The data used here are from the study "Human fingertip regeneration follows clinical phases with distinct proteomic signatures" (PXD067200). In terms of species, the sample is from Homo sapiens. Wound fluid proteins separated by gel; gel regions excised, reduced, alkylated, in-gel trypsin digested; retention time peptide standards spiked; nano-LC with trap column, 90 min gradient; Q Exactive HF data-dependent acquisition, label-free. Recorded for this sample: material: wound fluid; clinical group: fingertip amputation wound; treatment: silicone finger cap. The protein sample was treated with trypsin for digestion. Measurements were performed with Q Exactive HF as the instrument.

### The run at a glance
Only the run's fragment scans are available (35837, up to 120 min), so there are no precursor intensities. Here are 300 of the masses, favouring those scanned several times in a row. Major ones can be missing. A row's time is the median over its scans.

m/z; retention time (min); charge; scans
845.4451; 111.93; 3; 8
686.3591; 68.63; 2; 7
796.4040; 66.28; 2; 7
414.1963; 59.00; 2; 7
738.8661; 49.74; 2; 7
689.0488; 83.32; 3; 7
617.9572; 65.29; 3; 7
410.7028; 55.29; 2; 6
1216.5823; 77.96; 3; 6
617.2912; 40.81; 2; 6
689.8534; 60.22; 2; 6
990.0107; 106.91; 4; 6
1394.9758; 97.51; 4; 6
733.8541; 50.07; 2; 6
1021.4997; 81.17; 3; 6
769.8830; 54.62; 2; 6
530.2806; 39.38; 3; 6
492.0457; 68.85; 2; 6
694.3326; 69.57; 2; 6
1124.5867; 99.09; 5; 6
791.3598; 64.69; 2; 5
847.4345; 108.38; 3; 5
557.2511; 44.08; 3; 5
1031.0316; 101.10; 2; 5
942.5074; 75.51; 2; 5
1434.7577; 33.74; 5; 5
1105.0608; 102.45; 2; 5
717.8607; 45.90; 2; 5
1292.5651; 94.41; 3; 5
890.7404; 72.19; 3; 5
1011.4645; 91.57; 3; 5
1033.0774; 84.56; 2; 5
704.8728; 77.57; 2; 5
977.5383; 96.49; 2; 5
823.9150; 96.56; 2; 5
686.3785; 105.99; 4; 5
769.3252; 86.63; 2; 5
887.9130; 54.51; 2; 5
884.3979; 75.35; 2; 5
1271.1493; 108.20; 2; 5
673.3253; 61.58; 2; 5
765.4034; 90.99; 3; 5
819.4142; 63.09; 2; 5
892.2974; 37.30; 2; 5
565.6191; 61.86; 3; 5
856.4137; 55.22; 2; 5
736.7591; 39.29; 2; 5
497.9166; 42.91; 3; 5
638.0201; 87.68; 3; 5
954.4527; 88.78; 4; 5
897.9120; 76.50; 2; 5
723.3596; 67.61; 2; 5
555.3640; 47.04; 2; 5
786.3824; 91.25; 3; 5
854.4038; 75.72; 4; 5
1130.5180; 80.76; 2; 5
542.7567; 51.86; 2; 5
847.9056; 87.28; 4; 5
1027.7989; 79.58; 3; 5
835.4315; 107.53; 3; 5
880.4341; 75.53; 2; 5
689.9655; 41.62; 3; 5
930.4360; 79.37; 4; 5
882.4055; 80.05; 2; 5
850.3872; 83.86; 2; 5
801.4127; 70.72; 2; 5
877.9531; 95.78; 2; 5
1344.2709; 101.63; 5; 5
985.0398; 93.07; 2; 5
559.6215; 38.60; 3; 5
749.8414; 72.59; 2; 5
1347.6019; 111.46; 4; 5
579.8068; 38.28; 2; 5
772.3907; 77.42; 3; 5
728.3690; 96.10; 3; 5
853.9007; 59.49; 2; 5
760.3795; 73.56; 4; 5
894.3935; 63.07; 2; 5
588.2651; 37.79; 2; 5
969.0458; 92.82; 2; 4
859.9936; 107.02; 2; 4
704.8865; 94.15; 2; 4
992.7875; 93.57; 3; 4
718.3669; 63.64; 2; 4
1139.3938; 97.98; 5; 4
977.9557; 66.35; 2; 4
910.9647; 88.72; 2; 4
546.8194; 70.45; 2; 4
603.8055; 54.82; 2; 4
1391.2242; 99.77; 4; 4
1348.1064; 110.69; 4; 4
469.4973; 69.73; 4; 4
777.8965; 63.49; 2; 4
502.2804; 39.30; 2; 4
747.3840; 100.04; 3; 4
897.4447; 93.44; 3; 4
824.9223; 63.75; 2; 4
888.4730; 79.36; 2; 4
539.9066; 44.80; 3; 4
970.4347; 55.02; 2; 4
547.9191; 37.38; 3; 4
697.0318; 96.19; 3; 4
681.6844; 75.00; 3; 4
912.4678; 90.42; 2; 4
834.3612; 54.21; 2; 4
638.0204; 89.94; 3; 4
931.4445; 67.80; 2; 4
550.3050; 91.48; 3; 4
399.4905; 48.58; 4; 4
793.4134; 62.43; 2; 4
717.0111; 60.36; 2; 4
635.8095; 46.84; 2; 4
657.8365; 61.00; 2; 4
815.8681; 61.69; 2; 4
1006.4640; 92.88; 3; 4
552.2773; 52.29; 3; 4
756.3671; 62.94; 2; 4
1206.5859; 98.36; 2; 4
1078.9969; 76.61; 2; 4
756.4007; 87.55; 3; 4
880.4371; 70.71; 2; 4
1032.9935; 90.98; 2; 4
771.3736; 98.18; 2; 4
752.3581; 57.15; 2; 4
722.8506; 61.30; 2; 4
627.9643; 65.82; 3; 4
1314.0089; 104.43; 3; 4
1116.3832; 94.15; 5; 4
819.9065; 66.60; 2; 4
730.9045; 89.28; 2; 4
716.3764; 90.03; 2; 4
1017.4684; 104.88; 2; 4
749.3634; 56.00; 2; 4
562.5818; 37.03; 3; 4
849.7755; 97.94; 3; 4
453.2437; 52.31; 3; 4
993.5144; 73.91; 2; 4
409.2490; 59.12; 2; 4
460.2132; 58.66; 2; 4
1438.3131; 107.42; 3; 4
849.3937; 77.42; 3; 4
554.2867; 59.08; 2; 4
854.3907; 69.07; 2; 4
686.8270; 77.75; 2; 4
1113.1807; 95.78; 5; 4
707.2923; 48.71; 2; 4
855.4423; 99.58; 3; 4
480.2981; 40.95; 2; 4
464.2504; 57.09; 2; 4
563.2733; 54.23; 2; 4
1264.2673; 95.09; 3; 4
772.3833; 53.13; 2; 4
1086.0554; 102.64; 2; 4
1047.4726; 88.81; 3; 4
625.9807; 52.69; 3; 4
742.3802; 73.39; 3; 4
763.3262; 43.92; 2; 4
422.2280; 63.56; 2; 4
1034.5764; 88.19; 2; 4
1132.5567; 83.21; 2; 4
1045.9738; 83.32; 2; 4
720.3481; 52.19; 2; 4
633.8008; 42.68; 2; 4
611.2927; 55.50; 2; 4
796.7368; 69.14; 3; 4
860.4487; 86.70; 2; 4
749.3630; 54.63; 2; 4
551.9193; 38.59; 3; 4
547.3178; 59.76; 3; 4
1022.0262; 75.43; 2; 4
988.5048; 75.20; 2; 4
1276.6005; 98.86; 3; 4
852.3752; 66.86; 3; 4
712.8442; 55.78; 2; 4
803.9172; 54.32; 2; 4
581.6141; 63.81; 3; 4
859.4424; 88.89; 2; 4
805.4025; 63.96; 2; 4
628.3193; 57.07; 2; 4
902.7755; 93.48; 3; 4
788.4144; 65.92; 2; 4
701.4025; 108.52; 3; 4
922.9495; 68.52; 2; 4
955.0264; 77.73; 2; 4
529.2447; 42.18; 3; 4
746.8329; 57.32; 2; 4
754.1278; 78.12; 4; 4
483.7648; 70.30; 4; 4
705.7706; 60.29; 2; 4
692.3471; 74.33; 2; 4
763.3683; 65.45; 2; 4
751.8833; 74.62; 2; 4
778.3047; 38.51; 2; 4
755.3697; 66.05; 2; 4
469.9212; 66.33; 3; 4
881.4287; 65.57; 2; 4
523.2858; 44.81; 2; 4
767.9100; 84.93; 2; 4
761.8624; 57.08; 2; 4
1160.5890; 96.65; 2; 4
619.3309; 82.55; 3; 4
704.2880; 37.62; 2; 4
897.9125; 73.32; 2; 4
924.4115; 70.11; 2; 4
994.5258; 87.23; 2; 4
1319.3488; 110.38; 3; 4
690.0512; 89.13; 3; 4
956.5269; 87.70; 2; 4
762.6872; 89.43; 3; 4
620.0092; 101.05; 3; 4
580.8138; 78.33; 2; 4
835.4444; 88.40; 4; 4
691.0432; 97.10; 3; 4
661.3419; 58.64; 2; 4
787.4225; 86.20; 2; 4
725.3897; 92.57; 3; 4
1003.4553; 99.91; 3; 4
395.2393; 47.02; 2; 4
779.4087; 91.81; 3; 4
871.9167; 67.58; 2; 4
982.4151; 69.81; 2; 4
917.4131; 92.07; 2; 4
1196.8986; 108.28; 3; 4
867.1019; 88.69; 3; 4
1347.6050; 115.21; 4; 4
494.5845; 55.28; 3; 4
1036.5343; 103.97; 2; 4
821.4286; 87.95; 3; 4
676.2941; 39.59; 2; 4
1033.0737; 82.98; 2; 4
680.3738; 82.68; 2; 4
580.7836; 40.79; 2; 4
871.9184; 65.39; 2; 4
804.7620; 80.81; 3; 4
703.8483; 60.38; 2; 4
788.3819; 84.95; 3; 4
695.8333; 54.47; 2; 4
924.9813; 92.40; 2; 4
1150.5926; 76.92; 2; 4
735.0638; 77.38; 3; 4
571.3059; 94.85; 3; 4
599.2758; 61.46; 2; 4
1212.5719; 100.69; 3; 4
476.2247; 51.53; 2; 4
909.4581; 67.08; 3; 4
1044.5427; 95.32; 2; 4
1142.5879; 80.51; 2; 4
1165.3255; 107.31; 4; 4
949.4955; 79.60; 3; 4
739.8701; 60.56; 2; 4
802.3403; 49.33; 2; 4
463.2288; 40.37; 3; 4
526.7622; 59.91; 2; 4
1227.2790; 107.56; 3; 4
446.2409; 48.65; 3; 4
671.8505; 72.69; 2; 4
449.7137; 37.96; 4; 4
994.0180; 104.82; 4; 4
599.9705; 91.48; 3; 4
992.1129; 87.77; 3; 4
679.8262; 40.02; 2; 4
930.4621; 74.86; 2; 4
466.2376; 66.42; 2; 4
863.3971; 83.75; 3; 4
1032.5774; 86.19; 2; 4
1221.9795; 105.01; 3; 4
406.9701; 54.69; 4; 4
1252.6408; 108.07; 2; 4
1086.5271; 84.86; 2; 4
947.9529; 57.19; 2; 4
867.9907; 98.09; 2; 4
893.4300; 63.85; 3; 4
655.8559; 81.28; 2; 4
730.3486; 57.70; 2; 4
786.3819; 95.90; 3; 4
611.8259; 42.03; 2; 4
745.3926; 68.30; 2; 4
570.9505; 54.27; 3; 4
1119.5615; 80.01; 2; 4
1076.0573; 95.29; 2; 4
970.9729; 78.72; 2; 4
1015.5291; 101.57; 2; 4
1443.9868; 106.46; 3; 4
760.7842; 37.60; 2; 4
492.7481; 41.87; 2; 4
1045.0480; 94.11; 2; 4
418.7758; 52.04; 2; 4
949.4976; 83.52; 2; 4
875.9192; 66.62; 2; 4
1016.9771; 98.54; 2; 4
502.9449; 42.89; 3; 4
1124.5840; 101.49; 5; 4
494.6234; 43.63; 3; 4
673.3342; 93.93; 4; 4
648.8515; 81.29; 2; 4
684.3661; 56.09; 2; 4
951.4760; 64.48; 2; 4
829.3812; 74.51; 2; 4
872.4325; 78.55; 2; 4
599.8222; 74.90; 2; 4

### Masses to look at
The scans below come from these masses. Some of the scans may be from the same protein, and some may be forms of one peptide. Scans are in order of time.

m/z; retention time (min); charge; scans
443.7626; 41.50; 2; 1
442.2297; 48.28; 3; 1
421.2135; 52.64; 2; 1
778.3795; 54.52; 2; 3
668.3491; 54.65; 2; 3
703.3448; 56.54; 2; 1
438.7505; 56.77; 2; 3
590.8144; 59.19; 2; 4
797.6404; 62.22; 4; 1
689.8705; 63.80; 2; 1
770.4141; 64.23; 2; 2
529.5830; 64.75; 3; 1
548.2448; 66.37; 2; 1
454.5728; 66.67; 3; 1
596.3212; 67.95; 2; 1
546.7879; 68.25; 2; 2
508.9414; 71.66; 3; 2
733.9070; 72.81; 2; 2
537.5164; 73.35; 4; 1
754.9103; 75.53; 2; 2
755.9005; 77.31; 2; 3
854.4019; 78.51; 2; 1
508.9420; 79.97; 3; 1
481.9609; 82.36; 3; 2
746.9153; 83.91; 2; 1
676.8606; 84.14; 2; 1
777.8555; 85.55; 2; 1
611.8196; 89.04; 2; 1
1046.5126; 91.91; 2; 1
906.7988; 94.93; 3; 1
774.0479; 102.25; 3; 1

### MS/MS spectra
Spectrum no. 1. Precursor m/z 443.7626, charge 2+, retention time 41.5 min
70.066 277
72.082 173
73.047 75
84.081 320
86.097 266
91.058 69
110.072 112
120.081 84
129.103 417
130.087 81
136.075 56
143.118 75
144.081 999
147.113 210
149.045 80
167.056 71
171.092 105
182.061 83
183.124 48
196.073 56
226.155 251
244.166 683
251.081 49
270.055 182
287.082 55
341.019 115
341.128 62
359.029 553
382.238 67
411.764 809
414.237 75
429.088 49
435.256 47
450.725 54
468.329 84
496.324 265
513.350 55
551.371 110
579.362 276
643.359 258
Candidate sequences:
  (+26)-RVTIM(ox)PK (0.80)
  something unlisted (0.20)
Protein: Histone H3.3 (H3-3A, P84243) (or a close relative), if the peptide is right
Peak labels: 70.066 imm(P), 72.082 imm(V), 84.081 imm(K-NH3), 86.097 imm(L/I), 129.103 y1-H2O, 130.087 y1-NH3, 147.113 y1, 183.124 b1, 226.155 y2-H2O, 244.166 y2, 411.764 prec-CH4SO++, 468.329 a4, 496.324 b4, 579.362 b5-CH4SO, 643.359 b5

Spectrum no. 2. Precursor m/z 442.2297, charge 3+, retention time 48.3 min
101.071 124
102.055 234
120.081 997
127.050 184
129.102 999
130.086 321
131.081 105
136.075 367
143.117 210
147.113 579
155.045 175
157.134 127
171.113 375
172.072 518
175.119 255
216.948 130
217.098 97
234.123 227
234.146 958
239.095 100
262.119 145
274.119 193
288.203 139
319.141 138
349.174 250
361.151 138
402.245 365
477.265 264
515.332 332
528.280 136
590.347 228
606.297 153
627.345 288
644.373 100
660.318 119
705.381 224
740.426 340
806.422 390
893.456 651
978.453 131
Candidate sequences:
  IGNFSTDIKDSK (0.99)
Protein: Plastin-2 (LCP1, P13796)
Peak labels: 120.081 imm(F), 129.102 y1-H2O, 130.086 y1-NH3, 143.117 a2, 147.113 y1, 171.113 b2, 172.072 internal GN, 234.123 internal NF-CO, 234.146 y2, 262.119 internal NF, 319.141 internal GNF, 349.174 y3, 477.265 y4, 590.347 y5, 606.297 y11++, 705.381 y6, 806.422 y7, 893.456 y8

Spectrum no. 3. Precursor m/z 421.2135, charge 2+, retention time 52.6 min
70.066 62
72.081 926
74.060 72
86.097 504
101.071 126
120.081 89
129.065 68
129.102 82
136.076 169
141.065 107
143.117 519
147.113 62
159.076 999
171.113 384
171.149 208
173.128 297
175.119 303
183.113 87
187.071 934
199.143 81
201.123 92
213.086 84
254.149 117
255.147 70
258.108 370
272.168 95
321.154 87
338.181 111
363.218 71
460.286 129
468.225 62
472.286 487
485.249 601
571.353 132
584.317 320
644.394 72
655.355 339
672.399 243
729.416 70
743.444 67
Candidate sequences:
  DAAVFYR (0.99)
Protein: Neutrophil collagenase (MMP8, P22894)
Peak labels: 72.081 imm(V), 120.081 imm(F), 136.076 imm(Y), 143.117 internal AV-CO, 159.076 a2, 171.113 internal AV, 175.119 y1, 187.071 b2, 258.108 b3, 321.154 y2-NH3, 338.181 y2, 468.225 y3-NH3, 485.249 y3, 584.317 y4, 655.355 y5

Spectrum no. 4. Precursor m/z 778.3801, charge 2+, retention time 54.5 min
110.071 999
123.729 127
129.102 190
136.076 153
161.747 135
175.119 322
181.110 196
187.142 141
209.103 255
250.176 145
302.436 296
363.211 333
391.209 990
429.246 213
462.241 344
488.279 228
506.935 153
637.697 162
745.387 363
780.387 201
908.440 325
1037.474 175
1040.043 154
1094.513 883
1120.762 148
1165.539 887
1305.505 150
Candidate sequences:
  KWN(deam)TTLYEGTWR (0.30)
  something unlisted (0.70)
Protein: Calpain-1 catalytic subunit (CAPN1, P07384), if the peptide is right
Peak labels: 136.076 imm(Y), 175.119 y1, 462.241 y3, 745.387 b6, 908.440 b7, 1037.474 b8, 1094.513 b9

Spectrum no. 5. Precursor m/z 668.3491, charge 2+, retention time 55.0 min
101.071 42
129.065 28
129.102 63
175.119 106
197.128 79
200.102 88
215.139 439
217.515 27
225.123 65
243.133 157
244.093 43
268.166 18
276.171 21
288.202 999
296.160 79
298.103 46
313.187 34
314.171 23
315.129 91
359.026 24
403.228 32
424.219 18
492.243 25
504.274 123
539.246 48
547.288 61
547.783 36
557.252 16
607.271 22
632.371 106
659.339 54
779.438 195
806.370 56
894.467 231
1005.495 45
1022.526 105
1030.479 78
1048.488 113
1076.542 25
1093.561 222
Candidate sequences:
  EIAQDFKTDLR (0.99)
Protein: Histone H3.3 (H3-3A, P84243) (or a close relative)
Peak labels: 101.071 imm(Q), 175.119 y1, 200.102 internal AQ, 215.139 a2, 225.123 b2-H2O, 243.133 b2, 244.093 internal QD, 276.171 internal FK, 288.202 y2, 296.160 b3-H2O, 313.187 internal IAQ, 314.171 b3, 315.129 internal AQD, 403.228 y3, 424.219 b4-H2O, 492.243 internal DFKT, 504.274 y4, 539.246 b5-H2O, 547.288 y9++, 557.252 b5, 632.371 y5, 659.339 prec-H2O++, 779.438 y6, 894.467 y7, 1005.495 y8-NH3, 1022.526 y8, 1030.479 b9-H2O, 1048.488 b9, 1076.542 y9-NH3, 1093.561 y9

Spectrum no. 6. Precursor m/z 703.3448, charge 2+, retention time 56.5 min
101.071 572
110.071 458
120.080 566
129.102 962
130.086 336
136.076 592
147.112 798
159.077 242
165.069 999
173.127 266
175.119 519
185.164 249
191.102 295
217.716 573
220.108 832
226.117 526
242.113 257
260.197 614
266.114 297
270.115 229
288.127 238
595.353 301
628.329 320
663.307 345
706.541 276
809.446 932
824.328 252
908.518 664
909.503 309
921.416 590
Candidate sequences: no peptide assigned

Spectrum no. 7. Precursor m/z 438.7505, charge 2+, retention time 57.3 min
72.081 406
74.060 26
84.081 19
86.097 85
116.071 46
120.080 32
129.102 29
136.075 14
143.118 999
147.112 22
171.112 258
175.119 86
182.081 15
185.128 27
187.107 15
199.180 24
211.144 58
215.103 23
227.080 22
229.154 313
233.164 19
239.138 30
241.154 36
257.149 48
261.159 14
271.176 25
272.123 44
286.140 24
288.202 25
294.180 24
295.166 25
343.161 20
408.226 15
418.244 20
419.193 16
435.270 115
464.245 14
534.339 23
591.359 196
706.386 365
Candidate sequences:
  AVDGVFIR (0.99)
Protein: Inter-alpha-trypsin inhibitor heavy chain H1 (ITIH1, P19827)
Peak labels: 72.081 imm(V), 86.097 imm(L/I), 120.080 imm(F), 143.118 a2, 171.112 b2, 175.119 y1, 187.107 internal VD-CO, 215.103 internal VD, 233.164 internal FI-CO, 261.159 internal FI, 271.176 y2-NH3, 272.123 internal VDG, 286.140 b3, 288.202 y2, 343.161 b4, 418.244 y3-NH3, 419.193 internal DGVF, 435.270 y3, 534.339 y4, 591.359 y5, 706.386 y6

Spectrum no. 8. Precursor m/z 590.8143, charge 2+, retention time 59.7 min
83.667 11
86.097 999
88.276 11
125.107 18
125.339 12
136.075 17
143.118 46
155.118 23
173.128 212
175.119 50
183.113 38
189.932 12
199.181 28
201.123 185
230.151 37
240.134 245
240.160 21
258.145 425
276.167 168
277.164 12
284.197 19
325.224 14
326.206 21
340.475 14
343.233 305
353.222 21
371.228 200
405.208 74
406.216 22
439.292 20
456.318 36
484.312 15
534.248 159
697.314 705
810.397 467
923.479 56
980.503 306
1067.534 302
Candidate sequences:
  ISGLIYEETR (0.99)
Protein: Histone H4 (H4C1, P62805)
Peak labels: 86.097 imm(L/I), 136.075 imm(Y), 173.128 a2, 175.119 y1, 183.113 b2-H2O, 201.123 b2, 230.151 a3, 240.134 b3-H2O, 258.145 b3, 276.167 y2, 284.197 internal GLI, 343.233 a4, 353.222 b4-H2O, 371.228 b4, 405.208 y3, 456.318 a5, 484.312 b5, 534.248 y4, 697.314 y5, 810.397 y6, 923.479 y7, 980.503 y8, 1067.534 y9

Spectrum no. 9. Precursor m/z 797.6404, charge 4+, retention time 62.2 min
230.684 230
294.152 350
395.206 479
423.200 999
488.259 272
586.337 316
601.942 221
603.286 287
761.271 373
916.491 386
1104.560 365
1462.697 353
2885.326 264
Candidate sequences:
  GHVLFRPTVSQQQSC(cam)PTC(cam)STSLLN(deam)GHFK (0.60)
  something unlisted (0.40)
Protein: Inter-alpha-trypsin inhibitor heavy chain H1 (ITIH1, P19827), if the peptide is right
Peak labels: 294.152 b3, 488.259 y4, 603.286 y5, 916.491 y8, 1104.560 y10, 1462.697 y13

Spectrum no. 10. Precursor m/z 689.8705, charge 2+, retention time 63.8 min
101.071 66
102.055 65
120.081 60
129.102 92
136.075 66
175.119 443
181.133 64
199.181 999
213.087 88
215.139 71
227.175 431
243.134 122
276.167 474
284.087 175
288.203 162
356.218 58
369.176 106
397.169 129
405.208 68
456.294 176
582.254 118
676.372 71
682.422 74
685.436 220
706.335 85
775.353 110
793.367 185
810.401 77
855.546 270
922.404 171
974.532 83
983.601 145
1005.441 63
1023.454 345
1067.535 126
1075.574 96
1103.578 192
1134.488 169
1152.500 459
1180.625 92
Compared with scan 8, the neutral mass is about 198.11 Da heavier. Recurring here: that scan's y1, y2, y3, y6 and y9. Shifted by that mass: that scan's b5 to 682.422 (b6 here).
Candidate sequences:
  (ac)-RISGLIYEETR (0.85)
  something unlisted (0.15)
Protein: Histone H4 (H4C1, P62805)
Peak labels: 102.055 imm(E), 136.075 imm(Y), 175.119 y1, 276.167 y2, 405.208 y3, 682.422 b6, 793.367 y6-NH3, 810.401 y6, 974.532 b8, 1067.535 y9, 1075.574 a9, 1103.578 b9, 1180.625 y10

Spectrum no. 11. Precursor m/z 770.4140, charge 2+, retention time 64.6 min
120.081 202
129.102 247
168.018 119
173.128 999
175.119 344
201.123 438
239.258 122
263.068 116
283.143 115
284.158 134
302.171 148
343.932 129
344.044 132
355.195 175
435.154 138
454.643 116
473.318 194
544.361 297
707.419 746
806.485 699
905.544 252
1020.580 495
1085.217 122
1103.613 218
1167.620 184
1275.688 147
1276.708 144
Candidate sequences:
  TVTAM(ox)DVVYALK(cam)R (0.75)
  something unlisted (0.25)
Protein: Histone H4 (H4C1, P62805), if the peptide is right
Peak labels: 173.128 a2, 175.119 y1, 201.123 b2, 263.068 internal M(ox)D, 284.158 b3-H2O, 302.171 b3, 355.195 b4-H2O, 435.154 internal TAM(ox)D, 473.318 y3, 544.361 y4, 707.419 y5, 806.485 y6, 1020.580 y8, 1103.613 y9-CH4SO, 1167.620 y9

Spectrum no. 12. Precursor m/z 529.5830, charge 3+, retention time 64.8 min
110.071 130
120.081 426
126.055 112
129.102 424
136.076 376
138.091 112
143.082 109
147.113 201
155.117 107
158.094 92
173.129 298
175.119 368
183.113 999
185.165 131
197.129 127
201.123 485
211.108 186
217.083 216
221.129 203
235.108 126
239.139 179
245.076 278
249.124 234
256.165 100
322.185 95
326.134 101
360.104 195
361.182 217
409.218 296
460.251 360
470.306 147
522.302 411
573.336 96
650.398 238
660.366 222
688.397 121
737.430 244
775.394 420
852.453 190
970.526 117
Candidate sequences:
  EVDEDFDSKLSFR (0.99)
Protein: EF-hand domain-containing protein D2 (EFHD2, Q96C19)
Peak labels: 120.081 imm(F), 158.094 y1-NH3, 175.119 y1, 201.123 a2, 211.108 b2-H2O, 322.185 y2, 326.134 b3-H2O, 360.104 internal DED, 409.218 y3, 522.302 y4, 650.398 y5, 737.430 y6, 852.453 y7

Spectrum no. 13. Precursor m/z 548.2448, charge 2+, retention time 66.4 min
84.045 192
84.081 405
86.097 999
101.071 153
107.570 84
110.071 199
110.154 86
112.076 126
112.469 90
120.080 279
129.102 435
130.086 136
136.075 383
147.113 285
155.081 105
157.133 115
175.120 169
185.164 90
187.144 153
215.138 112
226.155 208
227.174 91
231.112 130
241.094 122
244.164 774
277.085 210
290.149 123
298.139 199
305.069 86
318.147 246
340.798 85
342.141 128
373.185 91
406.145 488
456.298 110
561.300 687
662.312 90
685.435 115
Candidate sequences:
  (pyro)-QFM(ox)EPGYPK (0.98)
Protein: Neutrophil collagenase (MMP8, P22894)
Peak labels: 84.045 a1, 84.081 imm(K-NH3), 101.071 imm(Q), 120.080 imm(F), 129.102 y1-H2O, 130.086 y1-NH3, 136.075 imm(Y), 147.113 y1, 155.081 internal PG, 226.155 y2-H2O, 231.112 a2, 241.094 b2-H2O, 244.164 y2, 277.085 internal M(ox)E, 318.147 internal PGY, 406.145 b3, 561.300 y5

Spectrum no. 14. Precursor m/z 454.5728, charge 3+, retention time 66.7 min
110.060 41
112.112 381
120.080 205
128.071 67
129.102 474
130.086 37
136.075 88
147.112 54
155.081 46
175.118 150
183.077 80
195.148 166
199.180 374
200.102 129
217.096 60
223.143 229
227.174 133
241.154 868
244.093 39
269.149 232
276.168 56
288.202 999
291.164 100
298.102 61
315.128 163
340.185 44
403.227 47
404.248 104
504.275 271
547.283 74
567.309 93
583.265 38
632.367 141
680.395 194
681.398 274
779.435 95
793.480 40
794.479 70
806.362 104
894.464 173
Compared with scan 5, the neutral mass is about 26.01 Da heavier. Recurring here: scan 5's y1, y2, y3, y4, y5, y6, y7 and y9++. Shifted by that mass: scan 5's b2 to 269.149, b3 to 340.185, b5 to 583.265.
Candidate sequences:
  (+26)-EIAQDFKTDLR (0.85)
  something unlisted (0.15)
Protein: Histone H3.3 (H3-3A, P84243) (or a close relative)
Peak labels: 120.080 imm(F), 128.071 a1, 175.118 y1, 200.102 internal AQ, 241.154 a2, 244.093 internal QD, 269.149 b2, 276.168 internal FK, 288.202 y2, 315.128 internal AQD, 340.185 b3, 403.227 y3, 504.275 y4, 547.283 y9++, 583.265 b5, 632.367 y5, 779.435 y6, 894.464 y7

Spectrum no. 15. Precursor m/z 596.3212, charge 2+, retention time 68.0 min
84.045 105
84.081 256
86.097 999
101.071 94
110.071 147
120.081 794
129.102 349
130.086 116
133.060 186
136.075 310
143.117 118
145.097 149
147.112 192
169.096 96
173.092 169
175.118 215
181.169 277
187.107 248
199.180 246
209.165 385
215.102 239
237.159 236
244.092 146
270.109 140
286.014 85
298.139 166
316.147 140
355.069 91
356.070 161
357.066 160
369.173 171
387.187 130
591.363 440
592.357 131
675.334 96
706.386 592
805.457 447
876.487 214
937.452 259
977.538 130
Compared with scan 7, the neutral mass is about 315.14 Da heavier. Shared peaks include scan 7's y1, y5 and y6.
Candidate sequences:
  VDTAVDGVFIR (0.99)
Protein: Inter-alpha-trypsin inhibitor heavy chain H1 (ITIH1, P19827)
Peak labels: 86.097 imm(L/I), 120.081 imm(F), 145.097 internal TA-CO, 173.092 internal TA, 175.118 y1, 187.107 a2, 215.102 b2, 298.139 b3-H2O, 316.147 b3, 369.173 b4-H2O, 387.187 b4, 591.363 y5, 706.386 y6, 805.457 y7, 876.487 y8, 977.538 y9

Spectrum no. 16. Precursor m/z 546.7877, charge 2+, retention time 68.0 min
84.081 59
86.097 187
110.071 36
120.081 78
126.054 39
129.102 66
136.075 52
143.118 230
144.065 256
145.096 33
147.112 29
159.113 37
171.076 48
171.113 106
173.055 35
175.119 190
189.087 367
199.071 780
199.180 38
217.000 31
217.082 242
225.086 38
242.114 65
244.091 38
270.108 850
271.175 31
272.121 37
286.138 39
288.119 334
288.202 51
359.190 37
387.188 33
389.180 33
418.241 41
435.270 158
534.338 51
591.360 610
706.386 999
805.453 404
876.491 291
Relative to scan 15, the neutral mass is about 99.07 Da lighter. Recurring here: scan 15's y1, y5, y6, y7 and y8. Moved by the same mass: scan 15's b3 to 217.082 (b2 here), b4 to 288.119 (b3 here).
Candidate sequences:
  DTAVDGVFIR (0.99)
Protein: Inter-alpha-trypsin inhibitor heavy chain H1 (ITIH1, P19827)
Peak labels: 86.097 imm(L/I), 120.081 imm(F), 143.118 internal AV-CO, 171.113 internal AV, 173.055 internal DG, 175.119 y1, 189.087 a2, 199.071 b2-H2O, 217.082 b2, 270.108 b3-H2O, 271.175 y2-NH3, 272.121 internal VDG, 286.138 internal AVD, 288.119 b3, 288.202 y2, 359.190 a4, 387.188 b4, 418.241 y3-NH3, 435.270 y3, 534.338 y4, 591.360 y5, 706.386 y6, 805.453 y7, 876.491 y8

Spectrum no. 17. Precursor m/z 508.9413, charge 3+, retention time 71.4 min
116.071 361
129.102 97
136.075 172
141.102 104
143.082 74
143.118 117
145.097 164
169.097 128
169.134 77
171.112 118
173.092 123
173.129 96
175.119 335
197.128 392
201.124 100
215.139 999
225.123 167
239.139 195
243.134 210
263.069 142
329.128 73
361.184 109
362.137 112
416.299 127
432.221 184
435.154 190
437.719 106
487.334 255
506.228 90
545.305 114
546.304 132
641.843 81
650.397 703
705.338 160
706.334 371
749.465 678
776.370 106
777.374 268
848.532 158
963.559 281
Candidate sequences:
  (ac)-TVTAM(ox)DVVYALKR (0.85)
  something unlisted (0.15)
Protein: Histone H4 (H4C1, P62805)
Peak labels: 116.071 a1, 136.075 imm(Y), 145.097 internal TA-CO, 173.092 internal TA, 173.129 internal VT-CO, 175.119 y1, 201.124 internal VT, 215.139 a2, 225.123 b2-H2O, 243.134 b2, 263.069 internal M(ox)D, 362.137 internal M(ox)DV, 416.299 y3, 435.154 internal TAM(ox)D, 487.334 y4, 641.843 y11++, 650.397 y5, 749.465 y6, 848.532 y7, 963.559 y8

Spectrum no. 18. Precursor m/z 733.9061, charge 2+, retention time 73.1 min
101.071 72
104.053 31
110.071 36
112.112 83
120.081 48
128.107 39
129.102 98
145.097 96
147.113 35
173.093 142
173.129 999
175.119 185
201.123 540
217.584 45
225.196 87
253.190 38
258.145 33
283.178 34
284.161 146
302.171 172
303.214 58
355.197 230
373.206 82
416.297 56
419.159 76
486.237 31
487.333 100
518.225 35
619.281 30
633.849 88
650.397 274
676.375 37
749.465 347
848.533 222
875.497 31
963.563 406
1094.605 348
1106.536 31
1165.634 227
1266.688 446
Relative to scan 17, the neutral mass is about 58.00 Da lighter. The peaks in common include that scan's y1, y3, y4, y5, y6, y7 and y8.
Candidate sequences:
  TVTAMDVVYALKR (0.99)
Protein: Histone H4 (H4C1, P62805)
Peak labels: 104.053 imm(M), 145.097 internal TA-CO, 173.093 internal TA, 173.129 a2, 175.119 y1, 201.123 b2, 284.161 b3-H2O, 302.171 b3, 303.214 y2, 355.197 b4-H2O, 373.206 b4, 416.297 y3, 419.159 internal TAMD, 486.237 b5-H2O, 487.333 y4, 619.281 b6, 633.849 y11++, 650.397 y5, 749.465 y6, 848.533 y7, 963.563 y8, 1094.605 y9, 1165.634 y10, 1266.688 y11

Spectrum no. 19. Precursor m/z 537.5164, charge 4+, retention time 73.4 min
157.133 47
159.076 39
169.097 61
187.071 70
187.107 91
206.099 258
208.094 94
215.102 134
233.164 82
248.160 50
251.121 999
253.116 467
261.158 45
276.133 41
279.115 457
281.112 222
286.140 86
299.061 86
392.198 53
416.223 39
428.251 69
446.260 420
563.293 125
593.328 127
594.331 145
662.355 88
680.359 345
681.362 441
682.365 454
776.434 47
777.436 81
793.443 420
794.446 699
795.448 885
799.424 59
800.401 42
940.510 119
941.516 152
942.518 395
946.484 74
Candidate sequences:
  VDAVFQQEHFFHVFSGPR (0.90)
Protein: Neutrophil collagenase (MMP8, P22894)
Peak labels: 187.107 a2, 215.102 b2, 286.140 b3, 416.223 y4, 563.293 y5, 662.355 y6, 799.424 y7, 946.484 y8
Likely co-fragmented peptide: MFLSFPTTK [z=2] - 248.160 y2, 279.115 b2, 392.198 b3, 446.260 y4, 593.328 y5, 680.359 y6, 793.443 y7, 940.510 y8

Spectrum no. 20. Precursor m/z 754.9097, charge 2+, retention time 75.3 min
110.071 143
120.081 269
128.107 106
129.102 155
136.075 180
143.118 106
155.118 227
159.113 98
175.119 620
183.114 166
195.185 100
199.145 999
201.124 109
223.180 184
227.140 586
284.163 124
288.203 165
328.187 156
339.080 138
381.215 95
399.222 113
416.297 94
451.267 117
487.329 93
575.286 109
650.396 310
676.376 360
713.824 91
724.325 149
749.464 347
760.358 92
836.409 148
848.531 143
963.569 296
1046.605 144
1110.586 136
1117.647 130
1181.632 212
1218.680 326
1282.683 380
Against scan 17, the neutral mass is about 16.00 Da lighter. Shared peaks include scan 17's y1, y3, y4, y5, y6, y7 and y8. Moved by the same mass: that scan's b2 to 227.140.
Candidate sequences:
  (+26)-TVTAM(ox)DVVYALKR (0.80)
  something unlisted (0.20)
Protein: Histone H4 (H4C1, P62805), if the peptide is right
Peak labels: 136.075 imm(Y), 175.119 y1, 183.114 internal VT-H2O, 199.145 a2, 201.124 internal VT, 227.140 b2, 328.187 b3, 381.215 b4-H2O, 399.222 b4, 416.297 y3, 487.329 y4, 650.396 y5, 749.464 y6, 760.358 b7, 848.531 y7, 963.569 y8, 1110.586 y9, 1181.632 y10, 1218.680 y11-CH4SO, 1282.683 y11

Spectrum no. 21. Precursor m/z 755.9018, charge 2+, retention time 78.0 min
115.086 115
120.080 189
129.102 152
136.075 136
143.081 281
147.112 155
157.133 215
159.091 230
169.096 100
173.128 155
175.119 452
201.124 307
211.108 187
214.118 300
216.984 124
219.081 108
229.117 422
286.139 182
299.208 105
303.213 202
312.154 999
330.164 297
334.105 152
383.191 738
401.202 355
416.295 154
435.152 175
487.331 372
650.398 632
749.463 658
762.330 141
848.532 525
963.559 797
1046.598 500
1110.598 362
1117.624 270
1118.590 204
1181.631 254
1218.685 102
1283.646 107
Compared with scan 17, the neutral mass is about 14.01 Da lighter. Shared peaks include that scan's y1, y3, y4, y5, y6, y7 and y8. Shifted by that mass: that scan's b2 to 229.117.
Candidate sequences:
  (fo)-TVTAM(ox)DVVYALKR (0.90)
Protein: Histone H4 (H4C1, P62805)
Peak labels: 136.075 imm(Y), 175.119 y1, 201.124 a2, 211.108 b2-H2O, 219.081 internal AM(ox), 229.117 b2, 303.213 y2, 312.154 b3-H2O, 330.164 b3, 334.105 internal AM(ox)D, 383.191 b4-H2O, 401.202 b4, 416.295 y3, 435.152 internal TAM(ox)D, 487.331 y4, 650.398 y5, 749.463 y6, 762.330 b7, 848.532 y7, 963.559 y8, 1046.598 y9-CH4SO, 1110.598 y9, 1181.631 y10, 1218.685 y11-CH4SO

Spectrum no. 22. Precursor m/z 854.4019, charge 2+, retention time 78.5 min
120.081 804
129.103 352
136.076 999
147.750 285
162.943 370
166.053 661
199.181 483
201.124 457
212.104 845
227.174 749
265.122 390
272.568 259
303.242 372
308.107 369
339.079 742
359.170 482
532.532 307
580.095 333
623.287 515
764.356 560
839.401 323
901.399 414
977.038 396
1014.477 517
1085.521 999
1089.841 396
Candidate sequences:
  GGHFC(cam)GATLIAPNFVM(ox) (0.90)
Protein: Neutrophil elastase (ELANE, P08246)
Peak labels: 120.081 imm(F), 166.053 y1, 201.124 y2-CH4SO, 265.122 y2, 359.170 internal PNF, 623.287 y5, 901.399 b9, 1014.477 b10, 1085.521 b11

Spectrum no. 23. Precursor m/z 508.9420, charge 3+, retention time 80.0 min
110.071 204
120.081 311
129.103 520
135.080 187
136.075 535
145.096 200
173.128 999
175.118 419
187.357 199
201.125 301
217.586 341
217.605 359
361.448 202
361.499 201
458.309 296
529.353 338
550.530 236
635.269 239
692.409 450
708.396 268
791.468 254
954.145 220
Candidate sequences:
  TVTAM(ox)DVVYALK(ac)R (0.90)
Protein: Histone H4 (H4C1, P62805)
Peak labels: 136.075 imm(Y), 173.128 a2, 175.118 y1, 201.125 b2, 458.309 y3, 529.353 y4, 635.269 b6, 692.409 y5, 791.468 y6

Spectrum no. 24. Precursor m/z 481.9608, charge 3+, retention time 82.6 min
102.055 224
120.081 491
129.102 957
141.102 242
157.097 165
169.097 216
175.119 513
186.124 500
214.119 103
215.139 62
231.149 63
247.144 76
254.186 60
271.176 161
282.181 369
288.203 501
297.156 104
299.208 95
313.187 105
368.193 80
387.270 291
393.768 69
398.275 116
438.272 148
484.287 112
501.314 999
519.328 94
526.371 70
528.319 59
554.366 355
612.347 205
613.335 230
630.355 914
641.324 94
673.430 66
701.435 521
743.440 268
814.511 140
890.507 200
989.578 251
Candidate sequences:
  GVLK(cam)VFLENVIR (0.45)
  (cam)-GVLKVFLENVIR (0.25)
  something unlisted (0.30)
The fragments leave the site open.
Protein: Histone H4 (H4C1, P62805), if the peptide is right
Peak labels for the first candidate: 102.055 imm(E), 120.081 imm(F), 129.102 a2, 157.097 b2, 175.119 y1, 186.124 internal NV-CO, 214.119 internal NV, 247.144 internal VF, 271.176 y2-NH3, 288.203 y2, 299.208 internal LK(cam), 387.270 y3, 398.275 internal VLK(cam), 438.272 b4-NH3, 484.287 y4-NH3, 501.314 y4, 526.371 a5, 554.366 b5, 612.347 y5-H2O, 613.335 y5-NH3, 630.355 y5, 701.435 b6, 743.440 y6, 814.511 b7, 890.507 y7, 989.578 y8

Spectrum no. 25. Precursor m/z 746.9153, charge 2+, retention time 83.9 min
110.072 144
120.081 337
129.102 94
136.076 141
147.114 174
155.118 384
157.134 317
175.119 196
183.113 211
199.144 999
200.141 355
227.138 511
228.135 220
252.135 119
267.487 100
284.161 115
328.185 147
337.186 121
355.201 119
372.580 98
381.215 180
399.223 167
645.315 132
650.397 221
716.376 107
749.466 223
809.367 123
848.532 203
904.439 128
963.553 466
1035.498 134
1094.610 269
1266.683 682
Against scan 18, this peptide measures about 26.02 Da heavier. The peaks in common include scan 18's y1, y5, y6, y7, y8, y9 and y11. Shifted by that mass: that scan's b2 to 227.138, b3 to 328.185, b4 to 399.223.
Candidate sequences:
  (+26)-TVTAMDVVYALKR (0.70)
  something unlisted (0.30)
Protein: Histone H4 (H4C1, P62805), if the peptide is right
Peak labels: 136.076 imm(Y), 175.119 y1, 199.144 a2, 227.138 b2, 328.185 b3, 381.215 b4-H2O, 399.223 b4, 650.397 y5, 749.466 y6, 848.532 y7, 963.553 y8, 1094.610 y9, 1266.683 y11

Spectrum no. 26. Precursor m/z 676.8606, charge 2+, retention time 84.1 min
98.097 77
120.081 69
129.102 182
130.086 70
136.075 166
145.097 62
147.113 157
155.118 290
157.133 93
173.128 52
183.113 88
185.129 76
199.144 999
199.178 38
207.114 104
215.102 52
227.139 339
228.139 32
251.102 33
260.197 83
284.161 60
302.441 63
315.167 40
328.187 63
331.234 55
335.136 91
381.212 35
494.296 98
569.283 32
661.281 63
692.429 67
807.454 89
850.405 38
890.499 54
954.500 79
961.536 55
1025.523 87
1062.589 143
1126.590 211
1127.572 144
Candidate sequences:
  (+26)-TVTAM(ox)DVVYALK (0.80)
  something unlisted (0.20)
Protein: Histone H4 (H4C1, P62805), if the peptide is right
Peak labels: 129.102 y1-H2O, 130.086 y1-NH3, 136.075 imm(Y), 147.113 y1, 157.133 internal AL-CO, 185.129 internal AL, 199.144 a2, 215.102 internal DV, 227.139 b2, 260.197 y2, 328.187 b3, 331.234 y3, 381.212 b4-H2O, 494.296 y4, 661.281 b6, 692.429 y6, 807.454 y7, 890.499 y8-CH4SO, 954.500 y8, 961.536 y9-CH4SO, 1025.523 y9, 1126.590 y10

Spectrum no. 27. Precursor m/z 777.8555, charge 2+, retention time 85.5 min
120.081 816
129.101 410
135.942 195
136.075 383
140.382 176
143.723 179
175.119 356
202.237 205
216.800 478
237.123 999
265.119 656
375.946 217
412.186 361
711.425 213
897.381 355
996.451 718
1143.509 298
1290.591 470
Candidate sequences:
  TYFFVNDQFW(diox)R (0.85)
  something unlisted (0.15)
Protein: Neutrophil collagenase (MMP8, P22894)
Peak labels: 120.081 imm(F), 136.075 imm(Y), 175.119 y1, 237.123 a2, 265.119 b2, 412.186 b3, 897.381 y6, 996.451 y7, 1143.509 y8, 1290.591 y9

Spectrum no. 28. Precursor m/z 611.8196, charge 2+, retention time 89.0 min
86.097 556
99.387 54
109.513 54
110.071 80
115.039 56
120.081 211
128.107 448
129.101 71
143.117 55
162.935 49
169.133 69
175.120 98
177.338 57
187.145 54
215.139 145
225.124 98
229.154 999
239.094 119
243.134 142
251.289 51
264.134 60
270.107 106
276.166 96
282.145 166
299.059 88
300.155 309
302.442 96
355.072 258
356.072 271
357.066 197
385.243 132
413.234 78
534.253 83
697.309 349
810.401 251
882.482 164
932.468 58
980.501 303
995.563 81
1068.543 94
Against scan 8, this peptide measures about 42.01 Da heavier. Shared peaks include scan 8's y1, y2, y4, y5, y6 and y8. Shifted by that mass: scan 8's b2 to 243.134, b3 to 300.155, b4 to 413.234.
Candidate sequences:
  (ac)-ISGLIYEETR (0.80)
  something unlisted (0.20)
Protein: Histone H4 (H4C1, P62805), if the peptide is right
Peak labels: 86.097 imm(L/I), 128.107 a1, 175.120 y1, 215.139 a2, 225.124 b2-H2O, 243.134 b2, 276.166 y2, 282.145 b3-H2O, 300.155 b3, 385.243 a4, 413.234 b4, 534.253 y4, 697.309 y5, 810.401 y6, 980.501 y8

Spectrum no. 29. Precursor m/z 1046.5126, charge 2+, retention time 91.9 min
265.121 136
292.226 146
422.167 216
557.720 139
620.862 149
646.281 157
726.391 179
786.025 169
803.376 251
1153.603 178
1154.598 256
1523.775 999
Candidate sequences:
  SNYGFPSSVQAIDAAVFYR (0.60)
  something unlisted (0.40)
Protein: Neutrophil collagenase (MMP8, P22894), if the peptide is right
Peak labels: 422.167 b4, 726.391 y6, 1153.603 y10, 1523.775 y14

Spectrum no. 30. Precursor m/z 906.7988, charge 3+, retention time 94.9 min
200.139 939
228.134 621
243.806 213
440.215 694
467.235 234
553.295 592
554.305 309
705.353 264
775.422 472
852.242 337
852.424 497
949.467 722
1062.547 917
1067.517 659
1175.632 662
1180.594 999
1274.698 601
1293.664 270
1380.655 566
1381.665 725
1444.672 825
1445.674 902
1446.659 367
Candidate sequences: no confident match

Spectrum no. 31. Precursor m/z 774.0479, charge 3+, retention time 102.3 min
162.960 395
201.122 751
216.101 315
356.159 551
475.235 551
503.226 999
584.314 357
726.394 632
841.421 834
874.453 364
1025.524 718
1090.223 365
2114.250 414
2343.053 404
Candidate sequences:
  DISNYGFPSSVQAIDAAVFYR (0.60)
  something unlisted (0.40)
Protein: Neutrophil collagenase (MMP8, P22894), if the peptide is right
Peak labels: 201.122 a2, 584.314 y4, 726.394 y6, 841.421 y7, 1025.524 y9

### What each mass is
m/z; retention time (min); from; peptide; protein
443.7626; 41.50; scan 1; (+26)-RVTIM(ox)PK (uncertain); H3-3A (or a close relative), if the peptide is right
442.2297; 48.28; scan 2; IGNFSTDIKDSK; LCP1
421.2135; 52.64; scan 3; DAAVFYR; MMP8
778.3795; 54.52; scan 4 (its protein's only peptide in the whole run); KWN(deam)TTLYEGTWR (only a guess); CAPN1, if the peptide is right (rests on one peptide)
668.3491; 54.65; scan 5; EIAQDFKTDLR; H3-3A (or a close relative)
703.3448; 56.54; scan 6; not assigned; -
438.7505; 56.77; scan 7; AVDGVFIR; ITIH1
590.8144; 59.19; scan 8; ISGLIYEETR; H4C1
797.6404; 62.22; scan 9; GHVLFRPTVSQQQSC(cam)PTC(cam)STSLLN(deam)GHFK (uncertain); ITIH1, if the peptide is right
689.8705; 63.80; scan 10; (ac)-RISGLIYEETR; H4C1
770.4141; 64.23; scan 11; TVTAM(ox)DVVYALK(cam)R (uncertain); H4C1, if the peptide is right
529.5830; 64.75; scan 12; EVDEDFDSKLSFR; EFHD2
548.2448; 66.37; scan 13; (pyro)-QFM(ox)EPGYPK; MMP8
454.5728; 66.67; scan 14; (+26)-EIAQDFKTDLR; H3-3A (or a close relative)
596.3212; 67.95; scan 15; VDTAVDGVFIR; ITIH1
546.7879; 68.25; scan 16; DTAVDGVFIR; ITIH1
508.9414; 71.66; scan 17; (ac)-TVTAM(ox)DVVYALKR; H4C1
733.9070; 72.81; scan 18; TVTAMDVVYALKR; H4C1
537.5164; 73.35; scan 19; VDAVFQQEHFFHVFSGPR; MMP8
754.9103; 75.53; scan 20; (+26)-TVTAM(ox)DVVYALKR (uncertain); H4C1, if the peptide is right
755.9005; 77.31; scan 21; (fo)-TVTAM(ox)DVVYALKR; H4C1
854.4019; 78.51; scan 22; GGHFC(cam)GATLIAPNFVM(ox); ELANE
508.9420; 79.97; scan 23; TVTAM(ox)DVVYALK(ac)R; H4C1
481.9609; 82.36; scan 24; GVLK(cam)VFLENVIR (only a guess); H4C1, if the peptide is right
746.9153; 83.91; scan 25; (+26)-TVTAMDVVYALKR (uncertain); H4C1, if the peptide is right
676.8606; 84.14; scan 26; (+26)-TVTAM(ox)DVVYALK (uncertain); H4C1, if the peptide is right
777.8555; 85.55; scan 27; TYFFVNDQFW(diox)R; MMP8
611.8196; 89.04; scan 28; (ac)-ISGLIYEETR (uncertain); H4C1, if the peptide is right
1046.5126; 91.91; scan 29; SNYGFPSSVQAIDAAVFYR (uncertain); MMP8, if the peptide is right
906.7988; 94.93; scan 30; not assigned; -
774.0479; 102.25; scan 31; DISNYGFPSSVQAIDAAVFYR (uncertain); MMP8, if the peptide is right

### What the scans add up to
- Scans 3, 13, 19 and 27: 4 peptides of Neutrophil collagenase (MMP8, P22894). These scans cover residues 378-384, 387-397, 403-411 and 424-441 of its 467 residues. Scans 29 and 31 may belong here too.
- Scans 7, 15 and 16: 3 peptides of Inter-alpha-trypsin inhibitor heavy chain H1 (ITIH1, P19827). These scans cover residues 44-54 of its 911 residues. Scan 9 may belong here too.
- Scans 8, 10, 17, 18, 21 and 23: 3 peptides of Histone H4 (H4C1, P62805). These scans cover residues 46-56 and 81-93 of its 103 residues. Scans 11, 20, 24, 25, 26 and 28 may belong here too.